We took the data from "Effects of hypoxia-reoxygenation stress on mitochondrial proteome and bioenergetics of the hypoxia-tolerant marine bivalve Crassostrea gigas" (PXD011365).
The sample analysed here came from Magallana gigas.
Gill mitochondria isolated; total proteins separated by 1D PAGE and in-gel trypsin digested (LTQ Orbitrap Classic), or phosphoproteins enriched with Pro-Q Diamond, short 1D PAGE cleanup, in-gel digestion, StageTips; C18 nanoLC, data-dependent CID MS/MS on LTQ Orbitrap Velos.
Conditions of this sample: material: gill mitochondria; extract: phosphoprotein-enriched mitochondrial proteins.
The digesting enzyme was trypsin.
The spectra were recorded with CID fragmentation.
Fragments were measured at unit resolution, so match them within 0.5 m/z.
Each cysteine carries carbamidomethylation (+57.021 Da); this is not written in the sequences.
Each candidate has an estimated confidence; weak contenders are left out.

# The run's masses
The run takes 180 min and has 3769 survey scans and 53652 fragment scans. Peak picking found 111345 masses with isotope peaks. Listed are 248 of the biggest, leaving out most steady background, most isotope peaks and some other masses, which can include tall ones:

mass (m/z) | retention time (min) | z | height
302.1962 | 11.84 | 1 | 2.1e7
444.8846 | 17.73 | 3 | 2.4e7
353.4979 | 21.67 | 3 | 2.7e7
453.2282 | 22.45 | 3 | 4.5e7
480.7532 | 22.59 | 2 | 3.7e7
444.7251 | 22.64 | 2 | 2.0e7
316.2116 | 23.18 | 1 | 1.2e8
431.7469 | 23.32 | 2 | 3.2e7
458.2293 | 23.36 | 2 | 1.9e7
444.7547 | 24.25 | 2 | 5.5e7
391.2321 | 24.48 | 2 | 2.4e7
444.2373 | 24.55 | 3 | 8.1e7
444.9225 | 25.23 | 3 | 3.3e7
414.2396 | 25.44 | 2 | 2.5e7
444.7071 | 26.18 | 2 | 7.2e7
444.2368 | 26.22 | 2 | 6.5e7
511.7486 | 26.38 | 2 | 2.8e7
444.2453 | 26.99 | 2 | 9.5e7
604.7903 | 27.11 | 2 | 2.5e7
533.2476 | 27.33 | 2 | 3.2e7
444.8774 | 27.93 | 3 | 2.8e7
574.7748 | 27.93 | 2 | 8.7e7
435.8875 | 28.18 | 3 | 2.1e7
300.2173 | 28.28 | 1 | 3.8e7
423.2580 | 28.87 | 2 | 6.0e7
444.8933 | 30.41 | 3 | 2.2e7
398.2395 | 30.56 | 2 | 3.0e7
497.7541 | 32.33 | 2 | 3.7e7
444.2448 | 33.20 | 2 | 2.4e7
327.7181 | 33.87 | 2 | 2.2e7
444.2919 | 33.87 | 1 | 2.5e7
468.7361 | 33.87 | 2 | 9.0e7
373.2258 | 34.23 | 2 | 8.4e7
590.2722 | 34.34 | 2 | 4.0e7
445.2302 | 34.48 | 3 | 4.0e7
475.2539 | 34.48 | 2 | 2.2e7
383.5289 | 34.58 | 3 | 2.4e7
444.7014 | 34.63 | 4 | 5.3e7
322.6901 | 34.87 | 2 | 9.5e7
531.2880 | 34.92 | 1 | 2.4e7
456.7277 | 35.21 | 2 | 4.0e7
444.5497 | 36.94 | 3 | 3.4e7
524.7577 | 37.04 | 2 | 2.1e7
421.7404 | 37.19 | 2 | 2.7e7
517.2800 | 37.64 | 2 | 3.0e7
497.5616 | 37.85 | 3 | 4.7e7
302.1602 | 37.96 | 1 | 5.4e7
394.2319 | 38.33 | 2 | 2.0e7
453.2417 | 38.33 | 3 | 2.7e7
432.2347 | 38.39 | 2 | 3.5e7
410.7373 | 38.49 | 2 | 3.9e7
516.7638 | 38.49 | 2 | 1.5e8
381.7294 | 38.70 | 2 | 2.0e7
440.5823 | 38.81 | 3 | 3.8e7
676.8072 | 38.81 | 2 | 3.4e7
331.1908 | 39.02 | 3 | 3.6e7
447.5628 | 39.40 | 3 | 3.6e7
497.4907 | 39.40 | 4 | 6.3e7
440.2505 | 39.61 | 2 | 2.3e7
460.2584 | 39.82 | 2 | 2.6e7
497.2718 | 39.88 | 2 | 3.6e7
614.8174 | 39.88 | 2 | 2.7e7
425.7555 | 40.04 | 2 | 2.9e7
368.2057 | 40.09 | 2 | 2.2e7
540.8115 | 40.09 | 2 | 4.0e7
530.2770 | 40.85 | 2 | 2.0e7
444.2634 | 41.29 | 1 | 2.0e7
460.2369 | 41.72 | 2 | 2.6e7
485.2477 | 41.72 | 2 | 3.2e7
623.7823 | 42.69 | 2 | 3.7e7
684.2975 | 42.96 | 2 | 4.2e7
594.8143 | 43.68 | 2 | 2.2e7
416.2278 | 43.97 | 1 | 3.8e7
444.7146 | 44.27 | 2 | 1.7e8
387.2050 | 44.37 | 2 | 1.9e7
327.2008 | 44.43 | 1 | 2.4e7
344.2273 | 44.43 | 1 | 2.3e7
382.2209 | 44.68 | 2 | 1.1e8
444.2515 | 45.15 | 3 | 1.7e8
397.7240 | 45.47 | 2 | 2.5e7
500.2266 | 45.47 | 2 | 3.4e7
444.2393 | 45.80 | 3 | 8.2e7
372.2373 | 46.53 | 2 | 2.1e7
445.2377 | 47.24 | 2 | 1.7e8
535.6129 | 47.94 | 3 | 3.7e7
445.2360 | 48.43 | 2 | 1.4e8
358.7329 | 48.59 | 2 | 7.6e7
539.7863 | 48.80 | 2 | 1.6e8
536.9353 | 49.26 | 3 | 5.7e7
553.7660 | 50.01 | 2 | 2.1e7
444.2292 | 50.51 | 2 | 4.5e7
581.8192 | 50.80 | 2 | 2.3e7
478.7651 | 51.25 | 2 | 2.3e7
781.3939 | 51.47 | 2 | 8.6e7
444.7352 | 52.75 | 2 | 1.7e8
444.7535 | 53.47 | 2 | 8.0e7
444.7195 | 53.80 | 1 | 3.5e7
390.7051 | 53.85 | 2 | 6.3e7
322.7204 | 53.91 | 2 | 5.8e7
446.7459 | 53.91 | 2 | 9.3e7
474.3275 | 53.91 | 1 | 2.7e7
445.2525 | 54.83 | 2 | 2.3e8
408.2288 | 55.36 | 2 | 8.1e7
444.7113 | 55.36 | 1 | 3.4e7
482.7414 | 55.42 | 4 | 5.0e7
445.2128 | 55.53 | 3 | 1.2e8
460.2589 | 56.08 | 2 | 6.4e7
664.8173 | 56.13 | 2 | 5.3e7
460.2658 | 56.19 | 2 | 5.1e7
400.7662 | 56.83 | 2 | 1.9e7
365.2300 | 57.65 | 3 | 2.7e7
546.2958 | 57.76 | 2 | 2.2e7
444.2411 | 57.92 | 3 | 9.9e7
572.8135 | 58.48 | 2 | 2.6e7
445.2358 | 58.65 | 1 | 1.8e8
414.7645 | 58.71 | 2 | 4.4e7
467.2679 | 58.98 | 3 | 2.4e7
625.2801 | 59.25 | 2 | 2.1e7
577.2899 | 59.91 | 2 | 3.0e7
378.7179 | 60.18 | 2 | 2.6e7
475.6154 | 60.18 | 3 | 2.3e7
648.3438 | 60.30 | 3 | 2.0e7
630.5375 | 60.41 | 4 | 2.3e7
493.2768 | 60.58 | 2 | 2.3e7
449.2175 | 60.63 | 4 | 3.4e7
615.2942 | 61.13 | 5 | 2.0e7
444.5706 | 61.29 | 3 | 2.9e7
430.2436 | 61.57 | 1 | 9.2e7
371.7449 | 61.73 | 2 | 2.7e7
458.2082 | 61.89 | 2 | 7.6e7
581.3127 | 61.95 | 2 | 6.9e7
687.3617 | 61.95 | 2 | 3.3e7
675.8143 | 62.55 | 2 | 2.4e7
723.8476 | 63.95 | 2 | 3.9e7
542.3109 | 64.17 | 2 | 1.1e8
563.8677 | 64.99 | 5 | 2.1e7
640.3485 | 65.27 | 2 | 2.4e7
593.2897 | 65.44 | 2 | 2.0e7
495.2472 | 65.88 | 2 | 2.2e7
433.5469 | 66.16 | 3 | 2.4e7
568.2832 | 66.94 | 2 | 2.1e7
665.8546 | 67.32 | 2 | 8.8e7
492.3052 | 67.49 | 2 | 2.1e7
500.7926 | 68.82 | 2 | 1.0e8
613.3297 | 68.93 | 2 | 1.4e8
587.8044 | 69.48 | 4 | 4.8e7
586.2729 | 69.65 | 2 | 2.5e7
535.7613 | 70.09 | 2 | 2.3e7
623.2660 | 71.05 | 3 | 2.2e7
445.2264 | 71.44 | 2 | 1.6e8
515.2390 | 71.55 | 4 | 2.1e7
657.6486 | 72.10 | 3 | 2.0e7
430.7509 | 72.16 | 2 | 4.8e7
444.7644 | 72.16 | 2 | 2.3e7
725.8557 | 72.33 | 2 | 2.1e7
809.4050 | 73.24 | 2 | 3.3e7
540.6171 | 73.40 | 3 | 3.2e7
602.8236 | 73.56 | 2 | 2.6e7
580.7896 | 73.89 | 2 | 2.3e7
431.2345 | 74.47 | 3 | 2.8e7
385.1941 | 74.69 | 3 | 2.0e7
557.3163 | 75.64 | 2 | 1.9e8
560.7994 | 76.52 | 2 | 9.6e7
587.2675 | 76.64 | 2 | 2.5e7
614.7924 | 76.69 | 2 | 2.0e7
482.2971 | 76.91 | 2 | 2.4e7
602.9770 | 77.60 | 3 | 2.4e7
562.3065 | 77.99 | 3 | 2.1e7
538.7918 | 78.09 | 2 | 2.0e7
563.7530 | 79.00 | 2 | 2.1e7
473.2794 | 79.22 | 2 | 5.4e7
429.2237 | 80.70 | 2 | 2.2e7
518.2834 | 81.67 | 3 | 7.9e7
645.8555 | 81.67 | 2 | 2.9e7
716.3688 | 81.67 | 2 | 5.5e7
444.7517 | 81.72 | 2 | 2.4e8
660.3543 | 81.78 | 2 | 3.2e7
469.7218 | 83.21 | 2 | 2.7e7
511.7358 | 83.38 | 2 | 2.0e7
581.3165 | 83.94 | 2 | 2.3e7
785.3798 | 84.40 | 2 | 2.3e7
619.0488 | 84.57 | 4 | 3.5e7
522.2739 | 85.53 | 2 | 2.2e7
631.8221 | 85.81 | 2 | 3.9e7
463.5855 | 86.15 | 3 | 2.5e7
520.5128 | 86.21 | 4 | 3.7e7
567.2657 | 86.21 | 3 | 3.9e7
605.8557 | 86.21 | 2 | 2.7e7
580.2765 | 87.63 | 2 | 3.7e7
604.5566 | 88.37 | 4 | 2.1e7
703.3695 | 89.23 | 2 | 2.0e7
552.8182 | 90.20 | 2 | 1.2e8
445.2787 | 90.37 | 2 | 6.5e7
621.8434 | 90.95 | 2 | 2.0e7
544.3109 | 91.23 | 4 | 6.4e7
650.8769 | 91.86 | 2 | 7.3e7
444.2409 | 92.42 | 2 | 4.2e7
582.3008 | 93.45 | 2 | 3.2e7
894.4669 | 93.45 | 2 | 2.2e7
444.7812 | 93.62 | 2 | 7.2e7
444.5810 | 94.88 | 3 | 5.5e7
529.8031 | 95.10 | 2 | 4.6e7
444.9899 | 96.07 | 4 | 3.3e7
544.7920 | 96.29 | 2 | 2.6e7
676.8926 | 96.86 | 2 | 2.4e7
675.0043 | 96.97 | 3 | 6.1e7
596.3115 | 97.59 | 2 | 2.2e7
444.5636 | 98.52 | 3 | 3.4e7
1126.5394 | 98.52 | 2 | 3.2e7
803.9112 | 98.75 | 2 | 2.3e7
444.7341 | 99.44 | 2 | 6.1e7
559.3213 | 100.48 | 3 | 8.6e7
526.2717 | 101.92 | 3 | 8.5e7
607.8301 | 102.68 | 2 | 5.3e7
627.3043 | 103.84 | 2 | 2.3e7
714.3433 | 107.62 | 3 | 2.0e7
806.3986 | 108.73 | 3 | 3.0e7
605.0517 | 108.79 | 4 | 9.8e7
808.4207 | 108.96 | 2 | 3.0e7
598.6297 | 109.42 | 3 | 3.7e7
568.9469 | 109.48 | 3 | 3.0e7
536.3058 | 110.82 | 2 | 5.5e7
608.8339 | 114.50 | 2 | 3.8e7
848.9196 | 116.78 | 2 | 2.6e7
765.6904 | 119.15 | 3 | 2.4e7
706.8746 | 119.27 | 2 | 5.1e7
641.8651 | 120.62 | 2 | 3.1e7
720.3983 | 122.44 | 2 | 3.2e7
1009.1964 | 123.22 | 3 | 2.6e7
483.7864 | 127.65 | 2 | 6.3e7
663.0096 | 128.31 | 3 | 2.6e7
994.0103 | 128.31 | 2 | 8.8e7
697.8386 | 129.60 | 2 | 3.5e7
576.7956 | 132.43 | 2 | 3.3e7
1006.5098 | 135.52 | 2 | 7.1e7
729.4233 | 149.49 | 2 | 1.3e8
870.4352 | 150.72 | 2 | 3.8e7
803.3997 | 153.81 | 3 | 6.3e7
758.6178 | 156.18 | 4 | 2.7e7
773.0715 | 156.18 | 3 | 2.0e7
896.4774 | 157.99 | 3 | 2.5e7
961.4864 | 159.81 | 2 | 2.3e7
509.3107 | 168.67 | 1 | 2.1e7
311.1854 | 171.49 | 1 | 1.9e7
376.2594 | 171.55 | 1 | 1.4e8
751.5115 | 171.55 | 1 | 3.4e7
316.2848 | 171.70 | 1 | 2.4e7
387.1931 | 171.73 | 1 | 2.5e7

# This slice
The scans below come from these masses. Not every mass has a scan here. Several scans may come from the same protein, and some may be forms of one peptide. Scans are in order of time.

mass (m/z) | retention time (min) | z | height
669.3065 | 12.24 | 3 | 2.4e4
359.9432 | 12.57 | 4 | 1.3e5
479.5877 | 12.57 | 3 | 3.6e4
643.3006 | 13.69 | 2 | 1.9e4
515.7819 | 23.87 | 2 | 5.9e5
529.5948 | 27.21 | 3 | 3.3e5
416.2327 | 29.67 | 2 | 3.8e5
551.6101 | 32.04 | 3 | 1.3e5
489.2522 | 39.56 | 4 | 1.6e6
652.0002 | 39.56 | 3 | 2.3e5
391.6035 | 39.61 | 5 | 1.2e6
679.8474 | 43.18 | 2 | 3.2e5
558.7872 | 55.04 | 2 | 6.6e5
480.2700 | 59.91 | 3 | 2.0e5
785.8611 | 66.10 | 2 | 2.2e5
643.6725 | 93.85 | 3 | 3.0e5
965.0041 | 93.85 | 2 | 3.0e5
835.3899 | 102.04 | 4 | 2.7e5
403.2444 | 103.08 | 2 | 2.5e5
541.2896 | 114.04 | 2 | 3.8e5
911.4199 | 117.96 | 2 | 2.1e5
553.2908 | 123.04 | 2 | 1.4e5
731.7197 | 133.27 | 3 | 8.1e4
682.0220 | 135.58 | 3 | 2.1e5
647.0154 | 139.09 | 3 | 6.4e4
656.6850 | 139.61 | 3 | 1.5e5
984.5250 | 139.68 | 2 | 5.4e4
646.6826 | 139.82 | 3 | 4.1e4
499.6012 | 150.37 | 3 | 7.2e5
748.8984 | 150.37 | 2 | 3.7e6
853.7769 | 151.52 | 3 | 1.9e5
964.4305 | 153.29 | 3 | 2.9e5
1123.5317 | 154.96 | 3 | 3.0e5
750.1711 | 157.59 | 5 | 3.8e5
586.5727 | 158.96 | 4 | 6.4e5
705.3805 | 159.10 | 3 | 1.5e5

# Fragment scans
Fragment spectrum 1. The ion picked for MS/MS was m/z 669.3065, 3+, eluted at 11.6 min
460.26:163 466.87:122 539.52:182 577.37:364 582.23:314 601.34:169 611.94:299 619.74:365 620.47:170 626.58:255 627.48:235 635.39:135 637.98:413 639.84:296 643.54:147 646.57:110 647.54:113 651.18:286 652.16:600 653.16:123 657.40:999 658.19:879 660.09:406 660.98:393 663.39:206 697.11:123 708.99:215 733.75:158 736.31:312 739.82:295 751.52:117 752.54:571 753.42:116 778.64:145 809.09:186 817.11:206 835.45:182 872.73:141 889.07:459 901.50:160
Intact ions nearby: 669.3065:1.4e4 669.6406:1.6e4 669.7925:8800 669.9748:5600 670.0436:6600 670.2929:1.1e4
Proposed peptide: QTGSESAASSHQVTSNN[Deamidated]TAK - possible, 45%; alternatively QTGSESAASSHQVTSN[Deamidated]NTAK - possible, 40%
The site of the modification is ambiguous.
Annotation for the leading candidate: y6 635.39, y12²⁺ 637.98, precursor-H2O³⁺ 663.39, y14²⁺ 708.99, y7 736.31, y15²⁺ 752.54, y16²⁺ 817.11, y8 835.45, y18²⁺ 889.07

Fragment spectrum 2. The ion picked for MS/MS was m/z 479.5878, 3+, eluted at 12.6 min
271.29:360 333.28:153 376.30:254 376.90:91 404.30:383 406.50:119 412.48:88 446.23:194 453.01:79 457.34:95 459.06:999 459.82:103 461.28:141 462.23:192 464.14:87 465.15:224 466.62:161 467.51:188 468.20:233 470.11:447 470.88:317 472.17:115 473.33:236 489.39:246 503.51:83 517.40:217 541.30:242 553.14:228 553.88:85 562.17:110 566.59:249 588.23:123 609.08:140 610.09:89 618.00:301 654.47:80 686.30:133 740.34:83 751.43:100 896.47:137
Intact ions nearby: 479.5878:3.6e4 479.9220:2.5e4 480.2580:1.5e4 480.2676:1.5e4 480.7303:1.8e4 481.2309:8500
Proposed peptide: TTEKPEPLHAASR - confident, 99%
Annotation: y5²⁺ 271.29, y3 333.28, y7²⁺ 376.30, y4 404.30, y12³⁺ 446.23, y9²⁺ 489.39, b9²⁺ 517.40, y5 541.30, b10²⁺ or y10²⁺ 553.14, b11²⁺ 588.23, y11²⁺ 618.00, y6 654.47, b6 686.30, y7 751.43, b8 896.47

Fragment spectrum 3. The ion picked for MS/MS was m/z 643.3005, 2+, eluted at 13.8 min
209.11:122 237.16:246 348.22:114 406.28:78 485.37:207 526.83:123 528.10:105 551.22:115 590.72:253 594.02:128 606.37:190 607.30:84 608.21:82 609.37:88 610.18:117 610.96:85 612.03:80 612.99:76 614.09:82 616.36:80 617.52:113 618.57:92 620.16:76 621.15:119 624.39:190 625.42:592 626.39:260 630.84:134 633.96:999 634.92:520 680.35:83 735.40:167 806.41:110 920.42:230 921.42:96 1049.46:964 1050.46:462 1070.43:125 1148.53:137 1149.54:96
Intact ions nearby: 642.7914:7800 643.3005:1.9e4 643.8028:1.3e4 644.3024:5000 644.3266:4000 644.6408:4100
Proposed peptide: HVENAETVCAR - confident, 99%
Annotation: a2 209.11, b2 237.16, b3-H2O 348.22, y3 406.28, b5 551.22, y5 606.37, y5 iso1 607.30, precursor-H2O²⁺ 633.96, b6 680.35, y6 735.40, y7 806.41, y8 920.42, y8 iso1 921.42, y9 1049.46, y9 iso1 1050.46, y10 1148.53, y10 iso1 1149.54

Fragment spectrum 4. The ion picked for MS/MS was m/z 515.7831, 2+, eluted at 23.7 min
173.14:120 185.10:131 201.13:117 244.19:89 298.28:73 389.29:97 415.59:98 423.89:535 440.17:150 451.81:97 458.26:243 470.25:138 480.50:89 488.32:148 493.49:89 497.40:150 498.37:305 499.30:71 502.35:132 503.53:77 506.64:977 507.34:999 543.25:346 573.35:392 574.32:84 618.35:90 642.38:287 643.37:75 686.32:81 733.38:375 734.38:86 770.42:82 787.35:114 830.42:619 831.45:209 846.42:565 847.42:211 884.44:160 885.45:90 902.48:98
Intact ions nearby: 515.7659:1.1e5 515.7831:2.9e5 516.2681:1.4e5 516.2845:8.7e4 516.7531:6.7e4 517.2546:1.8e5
Proposed peptide: GGETIAQVQK - likely, 80%; alternatively AIIDQQTNK - unlikely, 10%
More than one peptide fits the precursor and some of the fragments.
Annotation for the leading candidate: b3 244.19, b5-H2O 440.17, b5 458.26, y4 502.35, precursor-H2O²⁺ 506.64, y5 573.35, y5 iso1 574.32, y6 686.32, y7-NH3 770.42, y7 787.35, b9 884.44, b9 iso1 885.45

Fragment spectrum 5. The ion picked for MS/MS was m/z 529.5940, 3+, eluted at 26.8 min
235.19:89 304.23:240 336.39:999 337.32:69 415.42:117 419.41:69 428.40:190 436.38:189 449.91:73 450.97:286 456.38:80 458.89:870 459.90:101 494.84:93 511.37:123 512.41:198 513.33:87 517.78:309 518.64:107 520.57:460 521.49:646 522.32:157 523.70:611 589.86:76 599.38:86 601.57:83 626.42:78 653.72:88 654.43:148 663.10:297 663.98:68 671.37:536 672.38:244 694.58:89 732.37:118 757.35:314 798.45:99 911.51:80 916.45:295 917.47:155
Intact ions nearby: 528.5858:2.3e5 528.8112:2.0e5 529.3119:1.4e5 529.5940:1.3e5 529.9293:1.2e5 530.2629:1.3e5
Proposed peptide: YVKPEDPSPSDQPK - probable, 90%
Annotation: a2 235.19, y6²⁺ 336.39, b7²⁺ 415.42, y8-H2O²⁺ 419.41, y8²⁺ 428.40, b8-H2O²⁺ 449.91, b8²⁺ 458.89, precursor-H2O³⁺ 523.70, y11-H2O²⁺ 589.86, y12²⁺ 663.10, y6 671.37, b6 732.37, b8 916.45, b8 iso1 917.47

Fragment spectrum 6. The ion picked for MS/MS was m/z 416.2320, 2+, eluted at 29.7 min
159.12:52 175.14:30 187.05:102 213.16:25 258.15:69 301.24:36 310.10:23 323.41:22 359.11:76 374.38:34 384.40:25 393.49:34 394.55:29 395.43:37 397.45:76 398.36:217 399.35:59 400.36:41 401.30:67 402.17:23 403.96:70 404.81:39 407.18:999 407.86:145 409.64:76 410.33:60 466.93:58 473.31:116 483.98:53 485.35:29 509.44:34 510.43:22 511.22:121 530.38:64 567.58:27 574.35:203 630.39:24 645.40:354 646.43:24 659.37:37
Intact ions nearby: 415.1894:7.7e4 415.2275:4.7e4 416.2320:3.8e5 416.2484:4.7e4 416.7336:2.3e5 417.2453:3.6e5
Proposed peptide: DAATVNLK - probable, 95%
Annotation: a2 159.12, b2 187.05, b3 258.15, b4 359.11, y3 374.38, precursor-H2O²⁺ 407.18, y4 473.31, y5 574.35, y6 645.40, y6 iso1 646.43

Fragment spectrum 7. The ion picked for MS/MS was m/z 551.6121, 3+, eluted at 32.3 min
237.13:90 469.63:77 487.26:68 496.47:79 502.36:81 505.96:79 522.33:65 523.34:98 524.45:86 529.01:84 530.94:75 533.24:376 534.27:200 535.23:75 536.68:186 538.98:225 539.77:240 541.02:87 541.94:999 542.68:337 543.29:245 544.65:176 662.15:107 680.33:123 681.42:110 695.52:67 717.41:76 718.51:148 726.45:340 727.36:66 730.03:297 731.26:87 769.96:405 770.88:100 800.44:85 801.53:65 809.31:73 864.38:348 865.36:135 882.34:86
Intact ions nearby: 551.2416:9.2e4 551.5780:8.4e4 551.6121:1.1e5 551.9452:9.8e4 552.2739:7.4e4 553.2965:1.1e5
Proposed peptide: unidentified

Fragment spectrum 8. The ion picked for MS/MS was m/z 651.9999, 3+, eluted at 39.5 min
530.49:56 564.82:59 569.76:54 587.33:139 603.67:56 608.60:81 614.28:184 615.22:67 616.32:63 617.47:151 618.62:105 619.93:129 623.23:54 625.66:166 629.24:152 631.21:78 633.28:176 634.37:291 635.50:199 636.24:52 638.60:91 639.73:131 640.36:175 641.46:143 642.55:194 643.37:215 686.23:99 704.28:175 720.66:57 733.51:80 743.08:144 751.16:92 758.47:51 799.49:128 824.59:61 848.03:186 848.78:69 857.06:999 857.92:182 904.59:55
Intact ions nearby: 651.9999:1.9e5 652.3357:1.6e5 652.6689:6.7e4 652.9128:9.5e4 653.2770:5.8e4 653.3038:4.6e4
Proposed peptide: LKDIEQNIEKEEHSNK - probable, 90%
Annotation: y5 or y10²⁺ 614.28, y12²⁺ 743.08, y13²⁺ 799.49, y14²⁺ 857.06, b15²⁺ 904.59

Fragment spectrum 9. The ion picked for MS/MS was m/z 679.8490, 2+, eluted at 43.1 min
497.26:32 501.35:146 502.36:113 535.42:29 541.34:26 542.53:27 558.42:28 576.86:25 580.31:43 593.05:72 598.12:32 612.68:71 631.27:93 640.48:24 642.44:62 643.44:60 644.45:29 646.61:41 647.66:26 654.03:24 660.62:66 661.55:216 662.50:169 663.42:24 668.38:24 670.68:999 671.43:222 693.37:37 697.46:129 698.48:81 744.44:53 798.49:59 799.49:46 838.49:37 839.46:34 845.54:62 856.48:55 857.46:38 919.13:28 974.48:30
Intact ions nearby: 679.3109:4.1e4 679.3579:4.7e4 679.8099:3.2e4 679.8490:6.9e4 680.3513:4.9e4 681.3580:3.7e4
Proposed peptide: QQQETLENQLK - confident, 99%
Annotation: b4-NH3 497.26, y4 502.36, y5 631.27, precursor-H2O²⁺ 670.68, y6 744.44, y7 845.54, b7 857.46, y8 974.48

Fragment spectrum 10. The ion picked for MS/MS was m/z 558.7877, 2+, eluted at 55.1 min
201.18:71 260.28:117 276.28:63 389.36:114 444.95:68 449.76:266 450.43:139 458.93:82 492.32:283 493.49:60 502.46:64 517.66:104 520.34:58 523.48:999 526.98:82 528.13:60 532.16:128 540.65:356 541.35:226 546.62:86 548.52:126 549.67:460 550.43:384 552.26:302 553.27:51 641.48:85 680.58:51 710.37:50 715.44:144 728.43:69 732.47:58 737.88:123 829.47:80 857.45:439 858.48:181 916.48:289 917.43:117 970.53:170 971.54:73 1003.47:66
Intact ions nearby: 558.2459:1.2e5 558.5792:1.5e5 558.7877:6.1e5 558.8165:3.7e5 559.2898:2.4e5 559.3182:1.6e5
Proposed peptide: LSSNYYLTR - confident, 99%
Annotation: b2 201.18, a3 260.28, y2 276.28, y3 389.36, y7-H2O²⁺ 449.76, y7²⁺ 458.93, y8²⁺ 502.46, precursor-H2O²⁺ 549.67, y4 552.26, y4 iso1 553.27, b6-H2O 710.37, y5 715.44, b6 728.43, y6 829.47, y7 916.48, y7 iso1 917.43, y8 1003.47

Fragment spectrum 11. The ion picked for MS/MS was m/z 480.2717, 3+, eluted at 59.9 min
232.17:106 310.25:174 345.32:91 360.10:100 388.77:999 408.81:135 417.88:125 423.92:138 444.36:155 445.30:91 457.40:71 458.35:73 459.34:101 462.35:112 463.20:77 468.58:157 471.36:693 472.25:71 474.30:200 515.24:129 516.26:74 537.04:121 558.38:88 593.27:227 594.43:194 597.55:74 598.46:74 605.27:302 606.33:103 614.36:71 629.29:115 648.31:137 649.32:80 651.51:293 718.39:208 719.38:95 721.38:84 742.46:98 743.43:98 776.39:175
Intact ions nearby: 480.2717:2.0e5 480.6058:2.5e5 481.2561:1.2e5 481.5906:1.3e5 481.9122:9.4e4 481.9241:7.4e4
Proposed peptide: HNDIIKLETSIR - confident, 99%
Annotation: y6²⁺ 360.10, b7-H2O²⁺ 408.81, b7²⁺ 417.88, y7²⁺ 423.92, y4-H2O 458.35, y8-H2O²⁺ 471.36, y9²⁺ 537.04, b5 593.27, y5 605.27, y5 iso1 606.33, y11²⁺ 651.51, y6 718.39, y6 iso1 719.38, b6 721.38

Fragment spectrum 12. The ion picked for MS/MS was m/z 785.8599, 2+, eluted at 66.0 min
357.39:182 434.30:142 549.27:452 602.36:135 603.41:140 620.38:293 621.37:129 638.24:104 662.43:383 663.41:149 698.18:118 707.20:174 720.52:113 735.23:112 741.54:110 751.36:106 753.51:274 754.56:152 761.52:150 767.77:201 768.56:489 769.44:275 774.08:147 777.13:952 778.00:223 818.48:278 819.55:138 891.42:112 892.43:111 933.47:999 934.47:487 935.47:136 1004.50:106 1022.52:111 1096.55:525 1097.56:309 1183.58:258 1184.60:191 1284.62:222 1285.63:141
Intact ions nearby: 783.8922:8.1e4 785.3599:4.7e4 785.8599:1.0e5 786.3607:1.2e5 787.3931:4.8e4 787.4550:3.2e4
Proposed peptide: TGQTSYN[Deamidated]GVIDCVR - confident, 99%
Annotation: y3 434.30, y4 549.27, b6-H2O 620.38, b6 638.24, y5 662.43, y5 iso1 663.41, y6 761.52, precursor-H2O²⁺ 777.13, y7 818.48, y7 iso1 819.55, b9-H2O 891.42, y8 933.47, y8 iso1 934.47, b10-H2O 1004.50, b10 1022.52, y9 1096.55, y9 iso1 1097.56, y10 1183.58, y10 iso1 1184.60, y11 1284.62, y11 iso1 1285.63

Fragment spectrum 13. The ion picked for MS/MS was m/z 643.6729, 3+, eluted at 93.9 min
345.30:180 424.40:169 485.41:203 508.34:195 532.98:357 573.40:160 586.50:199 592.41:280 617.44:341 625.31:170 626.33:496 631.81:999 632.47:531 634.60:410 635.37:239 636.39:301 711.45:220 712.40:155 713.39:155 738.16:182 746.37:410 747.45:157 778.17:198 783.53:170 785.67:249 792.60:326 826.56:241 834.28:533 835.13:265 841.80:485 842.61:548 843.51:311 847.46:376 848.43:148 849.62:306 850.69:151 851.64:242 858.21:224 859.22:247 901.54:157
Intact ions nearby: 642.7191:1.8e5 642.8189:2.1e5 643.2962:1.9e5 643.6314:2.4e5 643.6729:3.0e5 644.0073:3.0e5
Proposed peptide: VELGNLNQTLTEQNISR - probable, 90%
Annotation: y7²⁺ 424.40, b9²⁺ 485.41, b10-H2O²⁺ 532.98, y10-H2O²⁺ 586.50, b11²⁺ 592.41, y5 617.44, b6 626.33, y6 746.37, y6 iso1 747.45, b14²⁺ 778.17, b15²⁺ 834.28, y7 847.46, y7 iso1 848.43

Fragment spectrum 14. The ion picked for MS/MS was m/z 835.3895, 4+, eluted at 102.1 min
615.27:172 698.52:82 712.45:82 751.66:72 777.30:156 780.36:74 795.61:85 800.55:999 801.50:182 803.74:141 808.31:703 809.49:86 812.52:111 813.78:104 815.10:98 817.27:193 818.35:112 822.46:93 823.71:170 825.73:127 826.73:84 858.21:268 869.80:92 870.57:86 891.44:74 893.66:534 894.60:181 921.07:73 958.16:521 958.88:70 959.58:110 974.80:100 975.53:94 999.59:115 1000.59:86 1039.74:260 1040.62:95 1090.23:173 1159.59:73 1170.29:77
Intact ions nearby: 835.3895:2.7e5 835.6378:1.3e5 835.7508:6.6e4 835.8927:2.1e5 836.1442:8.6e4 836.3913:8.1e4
Proposed peptide: LDREWEGLCTYEADPSNTDIANDAANIRK with an M+1 precursor - probable, 85%
Annotation: b11²⁺ 712.45, y21³⁺ 780.36, y15²⁺ 800.55, y16²⁺ 858.21, b14²⁺ 869.80, y17²⁺ 893.66, y18²⁺ 958.16, b8 999.59, b8 iso1 1000.59, y19²⁺ 1039.74, y20²⁺ 1090.23, b9 1159.59, y21²⁺ 1170.29

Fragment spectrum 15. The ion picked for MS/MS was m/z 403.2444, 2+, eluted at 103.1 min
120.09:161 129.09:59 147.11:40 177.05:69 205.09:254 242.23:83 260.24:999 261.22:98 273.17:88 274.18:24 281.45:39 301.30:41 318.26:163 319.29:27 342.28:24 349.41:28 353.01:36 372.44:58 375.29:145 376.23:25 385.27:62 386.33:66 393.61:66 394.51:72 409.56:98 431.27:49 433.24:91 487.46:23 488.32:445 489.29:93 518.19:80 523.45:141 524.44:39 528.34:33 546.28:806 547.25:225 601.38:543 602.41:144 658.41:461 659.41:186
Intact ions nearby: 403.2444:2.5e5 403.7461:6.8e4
Proposed peptide: FGLLDIK - confident, 99%
Annotation: y1-H2O 129.09, y1 147.11, a2 177.05, b2 205.09, y2-H2O 242.23, y2 260.24, b3 318.26, y3 375.29, y3 iso1 376.23, b4 431.27, y4 488.32, y4 iso1 489.29, b5-H2O 528.34, b5 546.28, b5 iso1 547.25, y5 601.38, y5 iso1 602.41, y6 658.41, b6 659.41

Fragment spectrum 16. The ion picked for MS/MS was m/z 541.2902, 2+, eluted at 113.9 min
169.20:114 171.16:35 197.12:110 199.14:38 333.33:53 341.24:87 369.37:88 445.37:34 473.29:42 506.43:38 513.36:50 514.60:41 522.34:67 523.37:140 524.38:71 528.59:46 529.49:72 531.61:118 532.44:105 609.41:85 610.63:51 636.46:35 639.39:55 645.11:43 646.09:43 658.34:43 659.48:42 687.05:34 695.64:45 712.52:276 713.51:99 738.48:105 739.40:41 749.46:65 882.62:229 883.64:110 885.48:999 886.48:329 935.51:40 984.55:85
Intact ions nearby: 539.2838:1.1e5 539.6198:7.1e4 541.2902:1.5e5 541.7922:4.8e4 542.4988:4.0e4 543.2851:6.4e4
Proposed peptide: PVFEYLWK - confident, 99%
Annotation: a2 169.20, b2 197.12, y2 333.33, a4 445.37, b4 473.29, y4 609.41, b5 636.46, y5 738.48, y5 iso1 739.40, b6 749.46, y6 885.48, y6 iso1 886.48, b7 935.51, y7 984.55

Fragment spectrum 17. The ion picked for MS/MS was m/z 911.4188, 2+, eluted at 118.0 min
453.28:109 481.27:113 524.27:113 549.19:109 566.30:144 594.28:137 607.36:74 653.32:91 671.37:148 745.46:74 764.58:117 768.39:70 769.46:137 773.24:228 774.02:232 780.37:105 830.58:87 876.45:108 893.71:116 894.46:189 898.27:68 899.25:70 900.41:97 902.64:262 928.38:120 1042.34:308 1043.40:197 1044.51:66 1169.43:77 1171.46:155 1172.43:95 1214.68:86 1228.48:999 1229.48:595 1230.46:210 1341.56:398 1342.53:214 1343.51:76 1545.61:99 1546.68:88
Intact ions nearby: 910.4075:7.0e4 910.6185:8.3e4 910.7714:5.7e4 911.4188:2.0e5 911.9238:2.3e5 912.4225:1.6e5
Proposed peptide: YLGFLGENCDEYTLK - confident, 99%
Annotation: a4 453.28, b4 481.27, y4 524.27, a5 566.30, b5 594.28, y5 653.32, y11²⁺ 671.37, y6 768.39, y13²⁺ 773.24, b7 780.37, b8-H2O 876.45, b8 894.46, precursor-H2O²⁺ 902.64, y7 928.38, y8 1042.34, y8 iso1 1043.40, b10 1169.43, y9 1171.46, y9 iso1 1172.43, y10 1228.48, y10 iso1 1229.48, y11 1341.56, y11 iso1 1342.53, y13 1545.61, y13 iso1 1546.68

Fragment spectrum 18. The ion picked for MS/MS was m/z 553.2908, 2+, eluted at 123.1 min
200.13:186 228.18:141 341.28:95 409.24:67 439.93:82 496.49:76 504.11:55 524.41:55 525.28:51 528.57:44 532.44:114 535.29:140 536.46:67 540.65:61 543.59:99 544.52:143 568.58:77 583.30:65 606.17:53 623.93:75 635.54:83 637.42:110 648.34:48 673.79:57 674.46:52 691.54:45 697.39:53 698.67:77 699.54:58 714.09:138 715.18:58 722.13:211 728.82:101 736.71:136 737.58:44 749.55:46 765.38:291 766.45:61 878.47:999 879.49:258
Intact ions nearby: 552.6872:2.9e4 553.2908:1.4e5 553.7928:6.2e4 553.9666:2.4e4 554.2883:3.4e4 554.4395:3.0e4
Proposed peptide: NILQDIMMK - confident, 99%
Annotation: a2 200.13, b2 228.18, b3 341.28, y3 409.24, y7²⁺ 439.93, y8²⁺ 496.49, precursor-H2O²⁺ 544.52, y5 637.42, b6 697.39, y6 765.38, y6 iso1 766.45, y7 878.47, y7 iso1 879.49

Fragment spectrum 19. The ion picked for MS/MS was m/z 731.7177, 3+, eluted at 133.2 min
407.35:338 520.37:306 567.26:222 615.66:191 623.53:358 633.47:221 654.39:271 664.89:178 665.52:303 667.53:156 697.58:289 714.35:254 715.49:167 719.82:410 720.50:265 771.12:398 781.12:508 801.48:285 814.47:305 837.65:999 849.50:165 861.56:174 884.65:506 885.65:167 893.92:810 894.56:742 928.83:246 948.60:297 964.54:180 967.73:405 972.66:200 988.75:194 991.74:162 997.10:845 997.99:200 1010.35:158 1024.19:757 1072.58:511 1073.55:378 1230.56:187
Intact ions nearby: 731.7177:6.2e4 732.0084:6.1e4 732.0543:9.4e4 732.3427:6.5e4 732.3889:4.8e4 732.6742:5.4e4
Proposed peptide: RFPIQETEDESDIIIFLK - probable, 90%
Annotation: y3 407.35, y4 520.37, b10²⁺ 623.53, y5 633.47, b13²⁺ 781.12, b14²⁺ 837.65, y7 861.56, b15²⁺ 893.92, y8 948.60, b16²⁺ 967.73, b17²⁺ 1024.19

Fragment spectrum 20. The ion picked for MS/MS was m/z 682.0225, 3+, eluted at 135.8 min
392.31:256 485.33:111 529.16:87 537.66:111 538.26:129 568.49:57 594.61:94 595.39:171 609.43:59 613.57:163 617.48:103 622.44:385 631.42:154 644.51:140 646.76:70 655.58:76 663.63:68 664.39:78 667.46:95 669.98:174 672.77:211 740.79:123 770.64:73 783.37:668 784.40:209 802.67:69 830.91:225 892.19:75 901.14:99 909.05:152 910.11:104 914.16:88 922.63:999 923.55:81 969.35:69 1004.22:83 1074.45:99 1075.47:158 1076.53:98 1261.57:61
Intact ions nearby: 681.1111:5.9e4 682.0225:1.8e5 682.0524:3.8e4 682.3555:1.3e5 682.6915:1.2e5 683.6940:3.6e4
Proposed peptide: TVTQFHFLTWPDLDVPK - probable, 90%
Annotation: y7²⁺ 392.31, y8²⁺ 485.33, b9²⁺ 538.26, b10-H2O²⁺ 622.44, b10²⁺ 631.42, y7 783.37, y7 iso1 784.40, b15-H2O²⁺ 892.19, b15²⁺ 901.14, y15²⁺ 922.63, y8 969.35, b9 1075.47, b9 iso1 1076.53, b10 1261.57

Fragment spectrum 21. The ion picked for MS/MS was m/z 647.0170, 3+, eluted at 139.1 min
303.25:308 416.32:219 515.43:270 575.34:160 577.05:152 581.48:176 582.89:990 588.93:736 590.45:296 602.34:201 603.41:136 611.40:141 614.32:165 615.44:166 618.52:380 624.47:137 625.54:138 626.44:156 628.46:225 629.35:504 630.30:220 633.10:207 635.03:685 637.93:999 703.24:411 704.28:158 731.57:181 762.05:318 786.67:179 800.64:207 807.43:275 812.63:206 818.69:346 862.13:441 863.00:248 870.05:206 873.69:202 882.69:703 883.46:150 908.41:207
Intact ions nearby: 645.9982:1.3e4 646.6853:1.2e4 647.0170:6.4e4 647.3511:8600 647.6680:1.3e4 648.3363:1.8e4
Proposed peptide: SSPQFGVTLLTYEVLQR with an M+1 precursor - probable, 90%
Annotation: y2 303.25, y3 416.32, y4 515.43, y10²⁺ 618.52, y5-H2O 626.44, b7 703.24, b7 iso1 704.28, b14²⁺ 762.05, y6 807.43, b15²⁺ 818.69, b16-H2O²⁺ or y15-H2O²⁺ 873.69, y15²⁺ or b16²⁺ 882.69, y7 908.41

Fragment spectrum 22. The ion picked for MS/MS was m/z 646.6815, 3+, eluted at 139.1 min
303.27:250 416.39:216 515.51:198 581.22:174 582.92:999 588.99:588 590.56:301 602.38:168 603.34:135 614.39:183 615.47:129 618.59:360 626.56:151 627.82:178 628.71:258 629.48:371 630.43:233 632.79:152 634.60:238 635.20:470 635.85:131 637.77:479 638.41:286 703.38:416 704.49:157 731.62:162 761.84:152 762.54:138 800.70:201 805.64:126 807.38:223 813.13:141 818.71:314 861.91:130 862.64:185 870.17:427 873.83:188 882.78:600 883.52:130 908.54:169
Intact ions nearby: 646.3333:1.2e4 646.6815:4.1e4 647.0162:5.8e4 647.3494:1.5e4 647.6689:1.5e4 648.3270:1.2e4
Proposed peptide: SSPQFGVTLLTYEVLQR - probable, 90%
Annotation: y2 303.27, y3 416.39, y4 515.51, y10²⁺ 618.59, b7 703.38, b7 iso1 704.49, b14²⁺ or y13-NH3²⁺ 761.84, y6 807.38, b15²⁺ 818.71, y15²⁺ or b16²⁺ 882.78, y7 908.54

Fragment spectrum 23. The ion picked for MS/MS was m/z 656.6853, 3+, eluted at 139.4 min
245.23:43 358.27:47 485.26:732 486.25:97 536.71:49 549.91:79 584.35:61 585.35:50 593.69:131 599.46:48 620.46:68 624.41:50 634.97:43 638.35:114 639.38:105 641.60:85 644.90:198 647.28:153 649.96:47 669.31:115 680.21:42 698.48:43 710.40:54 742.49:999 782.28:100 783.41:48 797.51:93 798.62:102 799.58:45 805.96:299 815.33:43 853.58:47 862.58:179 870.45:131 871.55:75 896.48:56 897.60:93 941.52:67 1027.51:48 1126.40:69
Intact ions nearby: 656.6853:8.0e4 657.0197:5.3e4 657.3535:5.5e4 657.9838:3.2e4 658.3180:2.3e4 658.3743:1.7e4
Proposed peptide: LMLPTILNMAGDNVPNVR - confident, 99%
Annotation: b2 245.23, b3 358.27, y4 485.26, y4 iso1 486.25, y10²⁺ 536.71, b10²⁺ 549.91, y5 584.35, y11²⁺ 593.69, b6 669.31, b14²⁺ 742.49, y15²⁺ 805.96, y16²⁺ 862.58, y8 870.45, y8 iso1 871.55, b8 896.48, b17²⁺ 897.60, y9 941.52, b9 1027.51

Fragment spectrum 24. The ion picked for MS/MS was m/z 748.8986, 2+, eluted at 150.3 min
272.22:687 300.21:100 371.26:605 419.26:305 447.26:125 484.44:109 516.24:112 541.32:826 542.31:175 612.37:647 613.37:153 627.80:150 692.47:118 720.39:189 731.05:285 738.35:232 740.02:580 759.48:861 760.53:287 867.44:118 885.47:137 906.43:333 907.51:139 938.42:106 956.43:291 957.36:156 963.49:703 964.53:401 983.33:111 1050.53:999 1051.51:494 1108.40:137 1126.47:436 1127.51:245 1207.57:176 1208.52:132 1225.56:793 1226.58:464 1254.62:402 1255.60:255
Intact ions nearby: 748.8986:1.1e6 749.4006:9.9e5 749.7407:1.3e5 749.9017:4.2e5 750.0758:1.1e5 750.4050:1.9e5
Proposed peptide: LEGFSGFFAGLVPR - confident, 99%
Annotation: y2 or a3 272.22, b3 300.21, y3 371.26, b4 447.26, y4 484.44, b5-H2O 516.24, y5 541.32, y5 iso1 542.31, y6 612.37, y6 iso1 613.37, y12²⁺ 627.80, y13²⁺ 692.47, b7-H2O 720.39, b7 738.35, precursor-H2O²⁺ 740.02, y7 759.48, y7 iso1 760.53, b8-H2O 867.44, b8 885.47, y8 906.43, y8 iso1 907.51, b9-H2O 938.42, b9 956.43, b9 iso1 957.36, y9 963.49, y9 iso1 964.53, y10 1050.53, y10 iso1 1051.51, b11 1126.47, b11 iso1 1127.51, b12-H2O 1207.57, b12-H2O iso1 1208.52, b12 1225.56, b12 iso1 1226.58, y12 1254.62, y12 iso1 1255.60

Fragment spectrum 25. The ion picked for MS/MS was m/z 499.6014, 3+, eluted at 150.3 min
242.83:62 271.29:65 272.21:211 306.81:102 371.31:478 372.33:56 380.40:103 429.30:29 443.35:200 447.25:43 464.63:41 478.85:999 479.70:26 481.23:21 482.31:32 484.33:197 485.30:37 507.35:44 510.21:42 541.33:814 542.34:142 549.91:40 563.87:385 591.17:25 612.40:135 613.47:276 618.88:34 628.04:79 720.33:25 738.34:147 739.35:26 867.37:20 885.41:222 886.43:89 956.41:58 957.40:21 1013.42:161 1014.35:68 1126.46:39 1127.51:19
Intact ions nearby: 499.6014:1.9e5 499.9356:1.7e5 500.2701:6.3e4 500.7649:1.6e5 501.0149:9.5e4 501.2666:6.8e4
The same neutral mass as scan 24, in a different charge state and at about the same time. Shared peaks include that scan's b8, b9, b11, y3, y4, y5, y6 and y12²⁺.
Proposed peptide: LEGFSGFFAGLVPR - confident, 99%
Annotation: y4²⁺ 242.83, y5²⁺ 271.29, y2 272.21, y6²⁺ 306.81, y3 371.31, y3 iso1 372.33, y7²⁺ 380.40, b4-H2O 429.30, b8²⁺ 443.35, b4 447.25, b9²⁺ 478.85, y9²⁺ 482.31, y4 484.33, y4 iso1 485.30, b10²⁺ 507.35, y5 541.33, y5 iso1 542.34, b11²⁺ 563.87, b6 591.17, y6 612.40, b12²⁺ 613.47, y12-H2O²⁺ 618.88, y12²⁺ 628.04, b7-H2O 720.33, b7 738.34, b7 iso1 739.35, b8-H2O 867.37, b8 885.41, b8 iso1 886.43, b9 956.41, b9 iso1 957.40, b10 1013.42, b10 iso1 1014.35, b11 1126.46, b11 iso1 1127.51

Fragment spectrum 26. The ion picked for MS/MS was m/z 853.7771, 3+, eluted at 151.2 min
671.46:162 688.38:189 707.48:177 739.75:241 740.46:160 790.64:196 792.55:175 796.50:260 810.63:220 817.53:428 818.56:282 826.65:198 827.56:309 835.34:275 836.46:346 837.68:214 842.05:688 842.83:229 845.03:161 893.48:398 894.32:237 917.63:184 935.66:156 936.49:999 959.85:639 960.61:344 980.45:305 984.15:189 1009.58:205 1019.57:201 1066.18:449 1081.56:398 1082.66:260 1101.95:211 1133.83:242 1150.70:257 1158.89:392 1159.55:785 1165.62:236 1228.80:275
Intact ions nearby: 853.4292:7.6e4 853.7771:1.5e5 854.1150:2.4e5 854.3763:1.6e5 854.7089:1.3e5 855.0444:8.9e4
Proposed peptide: SYTAVACNLAVSQITYPFVLVSR - probable, 90%
Annotation: y14²⁺ or b15²⁺ 790.64, y7 817.53, y7 iso1 818.56, b9 980.45, y17²⁺ 984.15, y18²⁺ 1019.57, y9 1081.56, y9 iso1 1082.66, b11 1150.70

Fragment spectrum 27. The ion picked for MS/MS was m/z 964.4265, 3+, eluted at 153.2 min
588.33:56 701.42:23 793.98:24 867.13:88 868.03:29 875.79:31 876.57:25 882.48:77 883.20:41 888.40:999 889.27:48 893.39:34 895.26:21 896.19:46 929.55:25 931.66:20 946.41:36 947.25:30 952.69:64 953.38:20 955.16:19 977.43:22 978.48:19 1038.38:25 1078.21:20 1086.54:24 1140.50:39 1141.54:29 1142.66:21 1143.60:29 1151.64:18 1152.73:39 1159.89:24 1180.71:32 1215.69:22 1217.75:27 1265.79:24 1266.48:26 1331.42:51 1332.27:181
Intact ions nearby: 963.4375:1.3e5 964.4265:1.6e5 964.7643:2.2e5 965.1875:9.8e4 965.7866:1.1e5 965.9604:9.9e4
Proposed peptide: unknown

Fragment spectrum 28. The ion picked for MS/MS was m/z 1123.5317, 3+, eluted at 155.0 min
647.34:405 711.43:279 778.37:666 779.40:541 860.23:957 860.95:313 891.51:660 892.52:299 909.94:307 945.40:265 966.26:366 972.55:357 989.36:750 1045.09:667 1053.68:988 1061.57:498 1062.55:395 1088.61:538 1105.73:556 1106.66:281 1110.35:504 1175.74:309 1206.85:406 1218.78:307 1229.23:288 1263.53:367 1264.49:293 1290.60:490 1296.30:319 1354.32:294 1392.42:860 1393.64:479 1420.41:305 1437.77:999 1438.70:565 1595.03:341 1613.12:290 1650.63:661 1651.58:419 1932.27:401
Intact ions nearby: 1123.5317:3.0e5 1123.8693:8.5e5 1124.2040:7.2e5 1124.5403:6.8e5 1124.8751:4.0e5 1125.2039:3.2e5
Proposed peptide: TTTNDELEDMLESGNPAIFTQGIIMETQAAK - probable, 90%
Annotation: y6 647.34, y7 778.37, y16²⁺ 860.23, y8 891.51, y8 iso1 892.52, b17²⁺ 909.94, y18²⁺ 945.40, b18²⁺ 966.26, y19²⁺ 989.36, y20²⁺ 1053.68, y10 1061.57, y10 iso1 1062.55, y21²⁺ 1110.35, y22²⁺ 1175.74, b11 1263.53, b11 iso1 1264.49, y12 1290.60, b24²⁺ 1296.30, y25²⁺ 1354.32, y13 1437.77, y13 iso1 1438.70, b15 1650.63, b15 iso1 1651.58

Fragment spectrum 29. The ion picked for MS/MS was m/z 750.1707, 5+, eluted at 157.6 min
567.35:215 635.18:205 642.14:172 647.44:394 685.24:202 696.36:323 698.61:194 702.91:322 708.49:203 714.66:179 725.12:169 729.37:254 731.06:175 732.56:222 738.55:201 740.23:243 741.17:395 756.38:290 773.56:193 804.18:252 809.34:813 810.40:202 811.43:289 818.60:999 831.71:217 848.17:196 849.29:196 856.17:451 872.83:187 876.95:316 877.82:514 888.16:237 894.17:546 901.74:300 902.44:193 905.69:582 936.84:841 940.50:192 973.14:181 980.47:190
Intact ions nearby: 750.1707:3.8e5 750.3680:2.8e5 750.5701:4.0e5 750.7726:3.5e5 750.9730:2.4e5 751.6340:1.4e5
Proposed peptide: KLEANYDREEEAGTPVHIVNWLNQMLEGEHPK - probable, 90%
Annotation: y5 567.35, b17³⁺ 647.44, y6 696.36, b12²⁺ 725.12, b14²⁺ 804.18, y7 809.34, y7 iso1 810.40, y14²⁺ 848.17, b22³⁺ 856.17, y23³⁺ 876.95, b24³⁺ 936.84, y8 940.50, y16²⁺ 973.14

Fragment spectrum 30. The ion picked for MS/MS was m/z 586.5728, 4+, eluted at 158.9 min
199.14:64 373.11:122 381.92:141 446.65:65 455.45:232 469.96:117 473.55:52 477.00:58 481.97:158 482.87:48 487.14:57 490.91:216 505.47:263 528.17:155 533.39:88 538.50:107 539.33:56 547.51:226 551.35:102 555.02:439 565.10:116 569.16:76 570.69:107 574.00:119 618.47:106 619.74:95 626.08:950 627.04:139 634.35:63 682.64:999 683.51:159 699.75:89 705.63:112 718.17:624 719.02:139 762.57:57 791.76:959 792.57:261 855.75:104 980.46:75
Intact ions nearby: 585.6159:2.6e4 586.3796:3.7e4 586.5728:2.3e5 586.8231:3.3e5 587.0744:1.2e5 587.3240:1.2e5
Proposed peptide: TKEQFQFALAAVAEEVHAILK - confident, 99%
Annotation: y3 373.11, b6²⁺ 381.92, b7²⁺ or y13³⁺ 455.45, y8²⁺ 469.96, b4 487.14, b8²⁺ 490.91, y9²⁺ 505.47, y15³⁺ 528.17, b9²⁺ 547.51, y10²⁺ 555.02, y16³⁺ 570.69, b10-H2O²⁺ 574.00, b11²⁺ 618.47, y17³⁺ 619.74, y12²⁺ 626.08, b5 634.35, y13²⁺ 682.64, y19³⁺ 705.63, y14²⁺ 718.17, b6 762.57, y15²⁺ 791.76, y16²⁺ 855.75, b8 980.46

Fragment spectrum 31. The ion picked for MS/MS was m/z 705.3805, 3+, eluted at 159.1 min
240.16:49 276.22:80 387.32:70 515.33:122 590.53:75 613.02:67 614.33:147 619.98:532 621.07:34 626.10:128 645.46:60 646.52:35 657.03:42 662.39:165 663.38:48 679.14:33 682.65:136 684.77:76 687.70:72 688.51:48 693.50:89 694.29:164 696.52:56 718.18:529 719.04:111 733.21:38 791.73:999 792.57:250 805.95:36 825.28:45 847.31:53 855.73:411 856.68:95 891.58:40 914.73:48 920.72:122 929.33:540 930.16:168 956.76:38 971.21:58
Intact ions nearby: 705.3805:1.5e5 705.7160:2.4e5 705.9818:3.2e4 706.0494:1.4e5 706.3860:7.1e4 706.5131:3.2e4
Against scan 30, this peptide measures about 229.14 Da lighter. Recurring here: that scan's y12²⁺, y13²⁺, y15²⁺, y16²⁺ and y17³⁺.
Proposed peptide: EQFQFALAAVAEEVHAILK - probable, 90%
Annotation: b2-H2O 240.16, b4-H2O 515.33, y11²⁺ 590.53, y17³⁺ 619.98, y12²⁺ 626.10, y13²⁺ 682.65, y14²⁺ or b13²⁺ 718.18, y15²⁺ 791.73, y16²⁺ 855.73, y17²⁺ 929.33

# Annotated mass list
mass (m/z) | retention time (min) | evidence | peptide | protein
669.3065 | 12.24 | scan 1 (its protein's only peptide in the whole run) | QTGSESAASSHQVTSNN[Deamidated]TAK (site uncertain) | Uncharacterized protein (A0A8W8JBG1) (rests on one peptide)
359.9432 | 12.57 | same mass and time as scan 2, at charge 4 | TTEKPEPLHAASR | Receptor-type tyrosine-protein phosphatase N2 (K1QUM1)
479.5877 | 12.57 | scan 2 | TTEKPEPLHAASR | Receptor-type tyrosine-protein phosphatase N2 (K1QUM1)
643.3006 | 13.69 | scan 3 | HVENAETVCAR | Uncharacterized protein (A0A8W8KUJ4)
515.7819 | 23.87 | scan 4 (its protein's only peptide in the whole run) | GGETIAQVQK (uncertain) | K Homology domain-containing protein (A0A8W8I486), if the peptide is right (rests on one peptide)
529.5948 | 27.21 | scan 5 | YVKPEDPSPSDQPK | HIG1 domain-containing protein (A0A8W8NET8)
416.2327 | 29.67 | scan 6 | DAATVNLK | Serine/threonine-protein phosphatase 2A 65 kDa regulatory subunit A alpha isoform (K1S6V7)
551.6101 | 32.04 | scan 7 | not assigned | -
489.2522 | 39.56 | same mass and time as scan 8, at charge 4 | LKDIEQNIEKEEHSNK | t-SNARE coiled-coil homology domain-containing protein (A0A8W8JYH1)
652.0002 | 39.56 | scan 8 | LKDIEQNIEKEEHSNK | t-SNARE coiled-coil homology domain-containing protein (A0A8W8JYH1)
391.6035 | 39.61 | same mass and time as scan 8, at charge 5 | LKDIEQNIEKEEHSNK | t-SNARE coiled-coil homology domain-containing protein (A0A8W8JYH1)
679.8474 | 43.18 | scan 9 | QQQETLENQLK | Uncharacterized protein (A0A8W8KUJ4)
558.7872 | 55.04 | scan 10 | LSSNYYLTR | NADH dehydrogenase [ubiquinone] 1 alpha subcomplex subunit 7 (A0A8W8K8P3)
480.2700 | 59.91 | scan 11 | HNDIIKLETSIR | t-SNARE coiled-coil homology domain-containing protein (A0A8W8JYH1)
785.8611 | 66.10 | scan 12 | TGQTSYN[Deamidated]GVIDCVR | Calcium-binding mitochondrial carrier protein Aralar1 (K1QSK4)
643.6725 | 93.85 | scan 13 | VELGNLNQTLTEQNISR | Translational activator GCN1 (K1QXH3)
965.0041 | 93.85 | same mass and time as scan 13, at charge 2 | VELGNLNQTLTEQNISR | Translational activator GCN1 (K1QXH3)
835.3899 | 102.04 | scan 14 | LDREWEGLCTYEADPSNTDIANDAANIRK with an M+1 precursor | Receptor-type tyrosine-protein phosphatase N2 (K1QUM1)
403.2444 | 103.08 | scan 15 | FGLLDIK | NADH dehydrogenase [ubiquinone] 1 alpha subcomplex subunit 7 (A0A8W8K8P3)
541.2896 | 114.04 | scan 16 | PVFEYLWK | HIG1 domain-containing protein (A0A8W8NET8)
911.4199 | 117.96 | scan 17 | YLGFLGENCDEYTLK | Calcium-binding mitochondrial carrier protein Aralar1 (K1QSK4)
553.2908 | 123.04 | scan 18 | NILQDIMMK | Uncharacterized protein (A0A8W8KUJ4)
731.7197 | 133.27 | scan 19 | RFPIQETEDESDIIIFLK | Mitochondrial carrier-like protein 2 (A0A8W8MVH8)
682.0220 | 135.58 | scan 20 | TVTQFHFLTWPDLDVPK | Receptor-type tyrosine-protein phosphatase N2 (K1QUM1)
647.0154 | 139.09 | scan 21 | SSPQFGVTLLTYEVLQR with an M+1 precursor | Calcium-binding mitochondrial carrier protein Aralar1 (K1QSK4)
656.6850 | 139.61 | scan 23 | LMLPTILNMAGDNVPNVR | Serine/threonine-protein phosphatase 2A 65 kDa regulatory subunit A alpha isoform (K1S6V7)
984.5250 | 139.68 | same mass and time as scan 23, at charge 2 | LMLPTILNMAGDNVPNVR | Serine/threonine-protein phosphatase 2A 65 kDa regulatory subunit A alpha isoform (K1S6V7)
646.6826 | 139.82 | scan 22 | SSPQFGVTLLTYEVLQR | Calcium-binding mitochondrial carrier protein Aralar1 (K1QSK4)
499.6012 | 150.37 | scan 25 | LEGFSGFFAGLVPR | Mitochondrial carrier-like protein 2 (A0A8W8MVH8)
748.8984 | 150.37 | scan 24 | LEGFSGFFAGLVPR | Mitochondrial carrier-like protein 2 (A0A8W8MVH8)
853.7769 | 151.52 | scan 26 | SYTAVACNLAVSQITYPFVLVSR | Mitochondrial carrier-like protein 2 (A0A8W8MVH8)
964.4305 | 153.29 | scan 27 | not assigned | -
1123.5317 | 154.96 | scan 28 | TTTNDELEDMLESGNPAIFTQGIIMETQAAK | t-SNARE coiled-coil homology domain-containing protein (A0A8W8JYH1)
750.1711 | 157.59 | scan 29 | KLEANYDREEEAGTPVHIVNWLNQMLEGEHPK | Calponin-homology (CH) domain-containing protein (A0A8W8N8L9)
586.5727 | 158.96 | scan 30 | TKEQFQFALAAVAEEVHAILK | Receptor-type tyrosine-protein phosphatase N2 (K1QUM1)
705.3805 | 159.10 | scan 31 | EQFQFALAAVAEEVHAILK | Receptor-type tyrosine-protein phosphatase N2 (K1QUM1)

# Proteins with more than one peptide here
- Scans 2, 14, 20, 30 and 31: 5 peptides of Receptor-type tyrosine-protein phosphatase N2 (CGI_10018007, K1QUM1, Magallana gigas). These scans cover residues 675-687, 739-767, 896-912 and 985-1005 of its 1009 residues.
- Scans 3, 9 and 18: 3 peptides of Uncharacterized protein (A0A8W8KUJ4, Magallana gigas). These scans cover residues 144-154, 581-591 and 915-923 of its 1211 residues.
- Scans 5 and 16: 2 peptides of HIG1 domain-containing protein (A0A8W8NET8, Magallana gigas). These scans cover residues 128-135 and 137-150 of its 155 residues.
- Scans 6 and 23: 2 peptides of Serine/threonine-protein phosphatase 2A 65 kDa regulatory subunit A alpha isoform (CGI_10021188, K1S6V7, Magallana gigas). These scans cover residues 461-468 and 521-538 of its 1039 residues.
- Scans 8, 11 and 28: 3 peptides of t-SNARE coiled-coil homology domain-containing protein (A0A8W8JYH1, Magallana gigas). These scans cover residues 97-112, 163-193 and 203-214 of its 292 residues.
- Scans 10 and 15: 2 peptides of NADH dehydrogenase [ubiquinone] 1 alpha subcomplex subunit 7 (A0A8W8K8P3, Magallana gigas). These scans cover residues 15-21 and 51-59 of its 111 residues.
- Scans 12, 17, 21 and 22: 3 peptides of Calcium-binding mitochondrial carrier protein Aralar1 (CGI_10018434, K1QSK4, Magallana gigas). These scans cover residues 490-504, 1001-1014 and 1036-1052 of its 1114 residues.
- Scans 19, 24, 25 and 26: 3 peptides of Mitochondrial carrier-like protein 2 (A0A8W8MVH8, Magallana gigas). These scans cover residues 98-115, 169-182 and 212-234 of its 304 residues.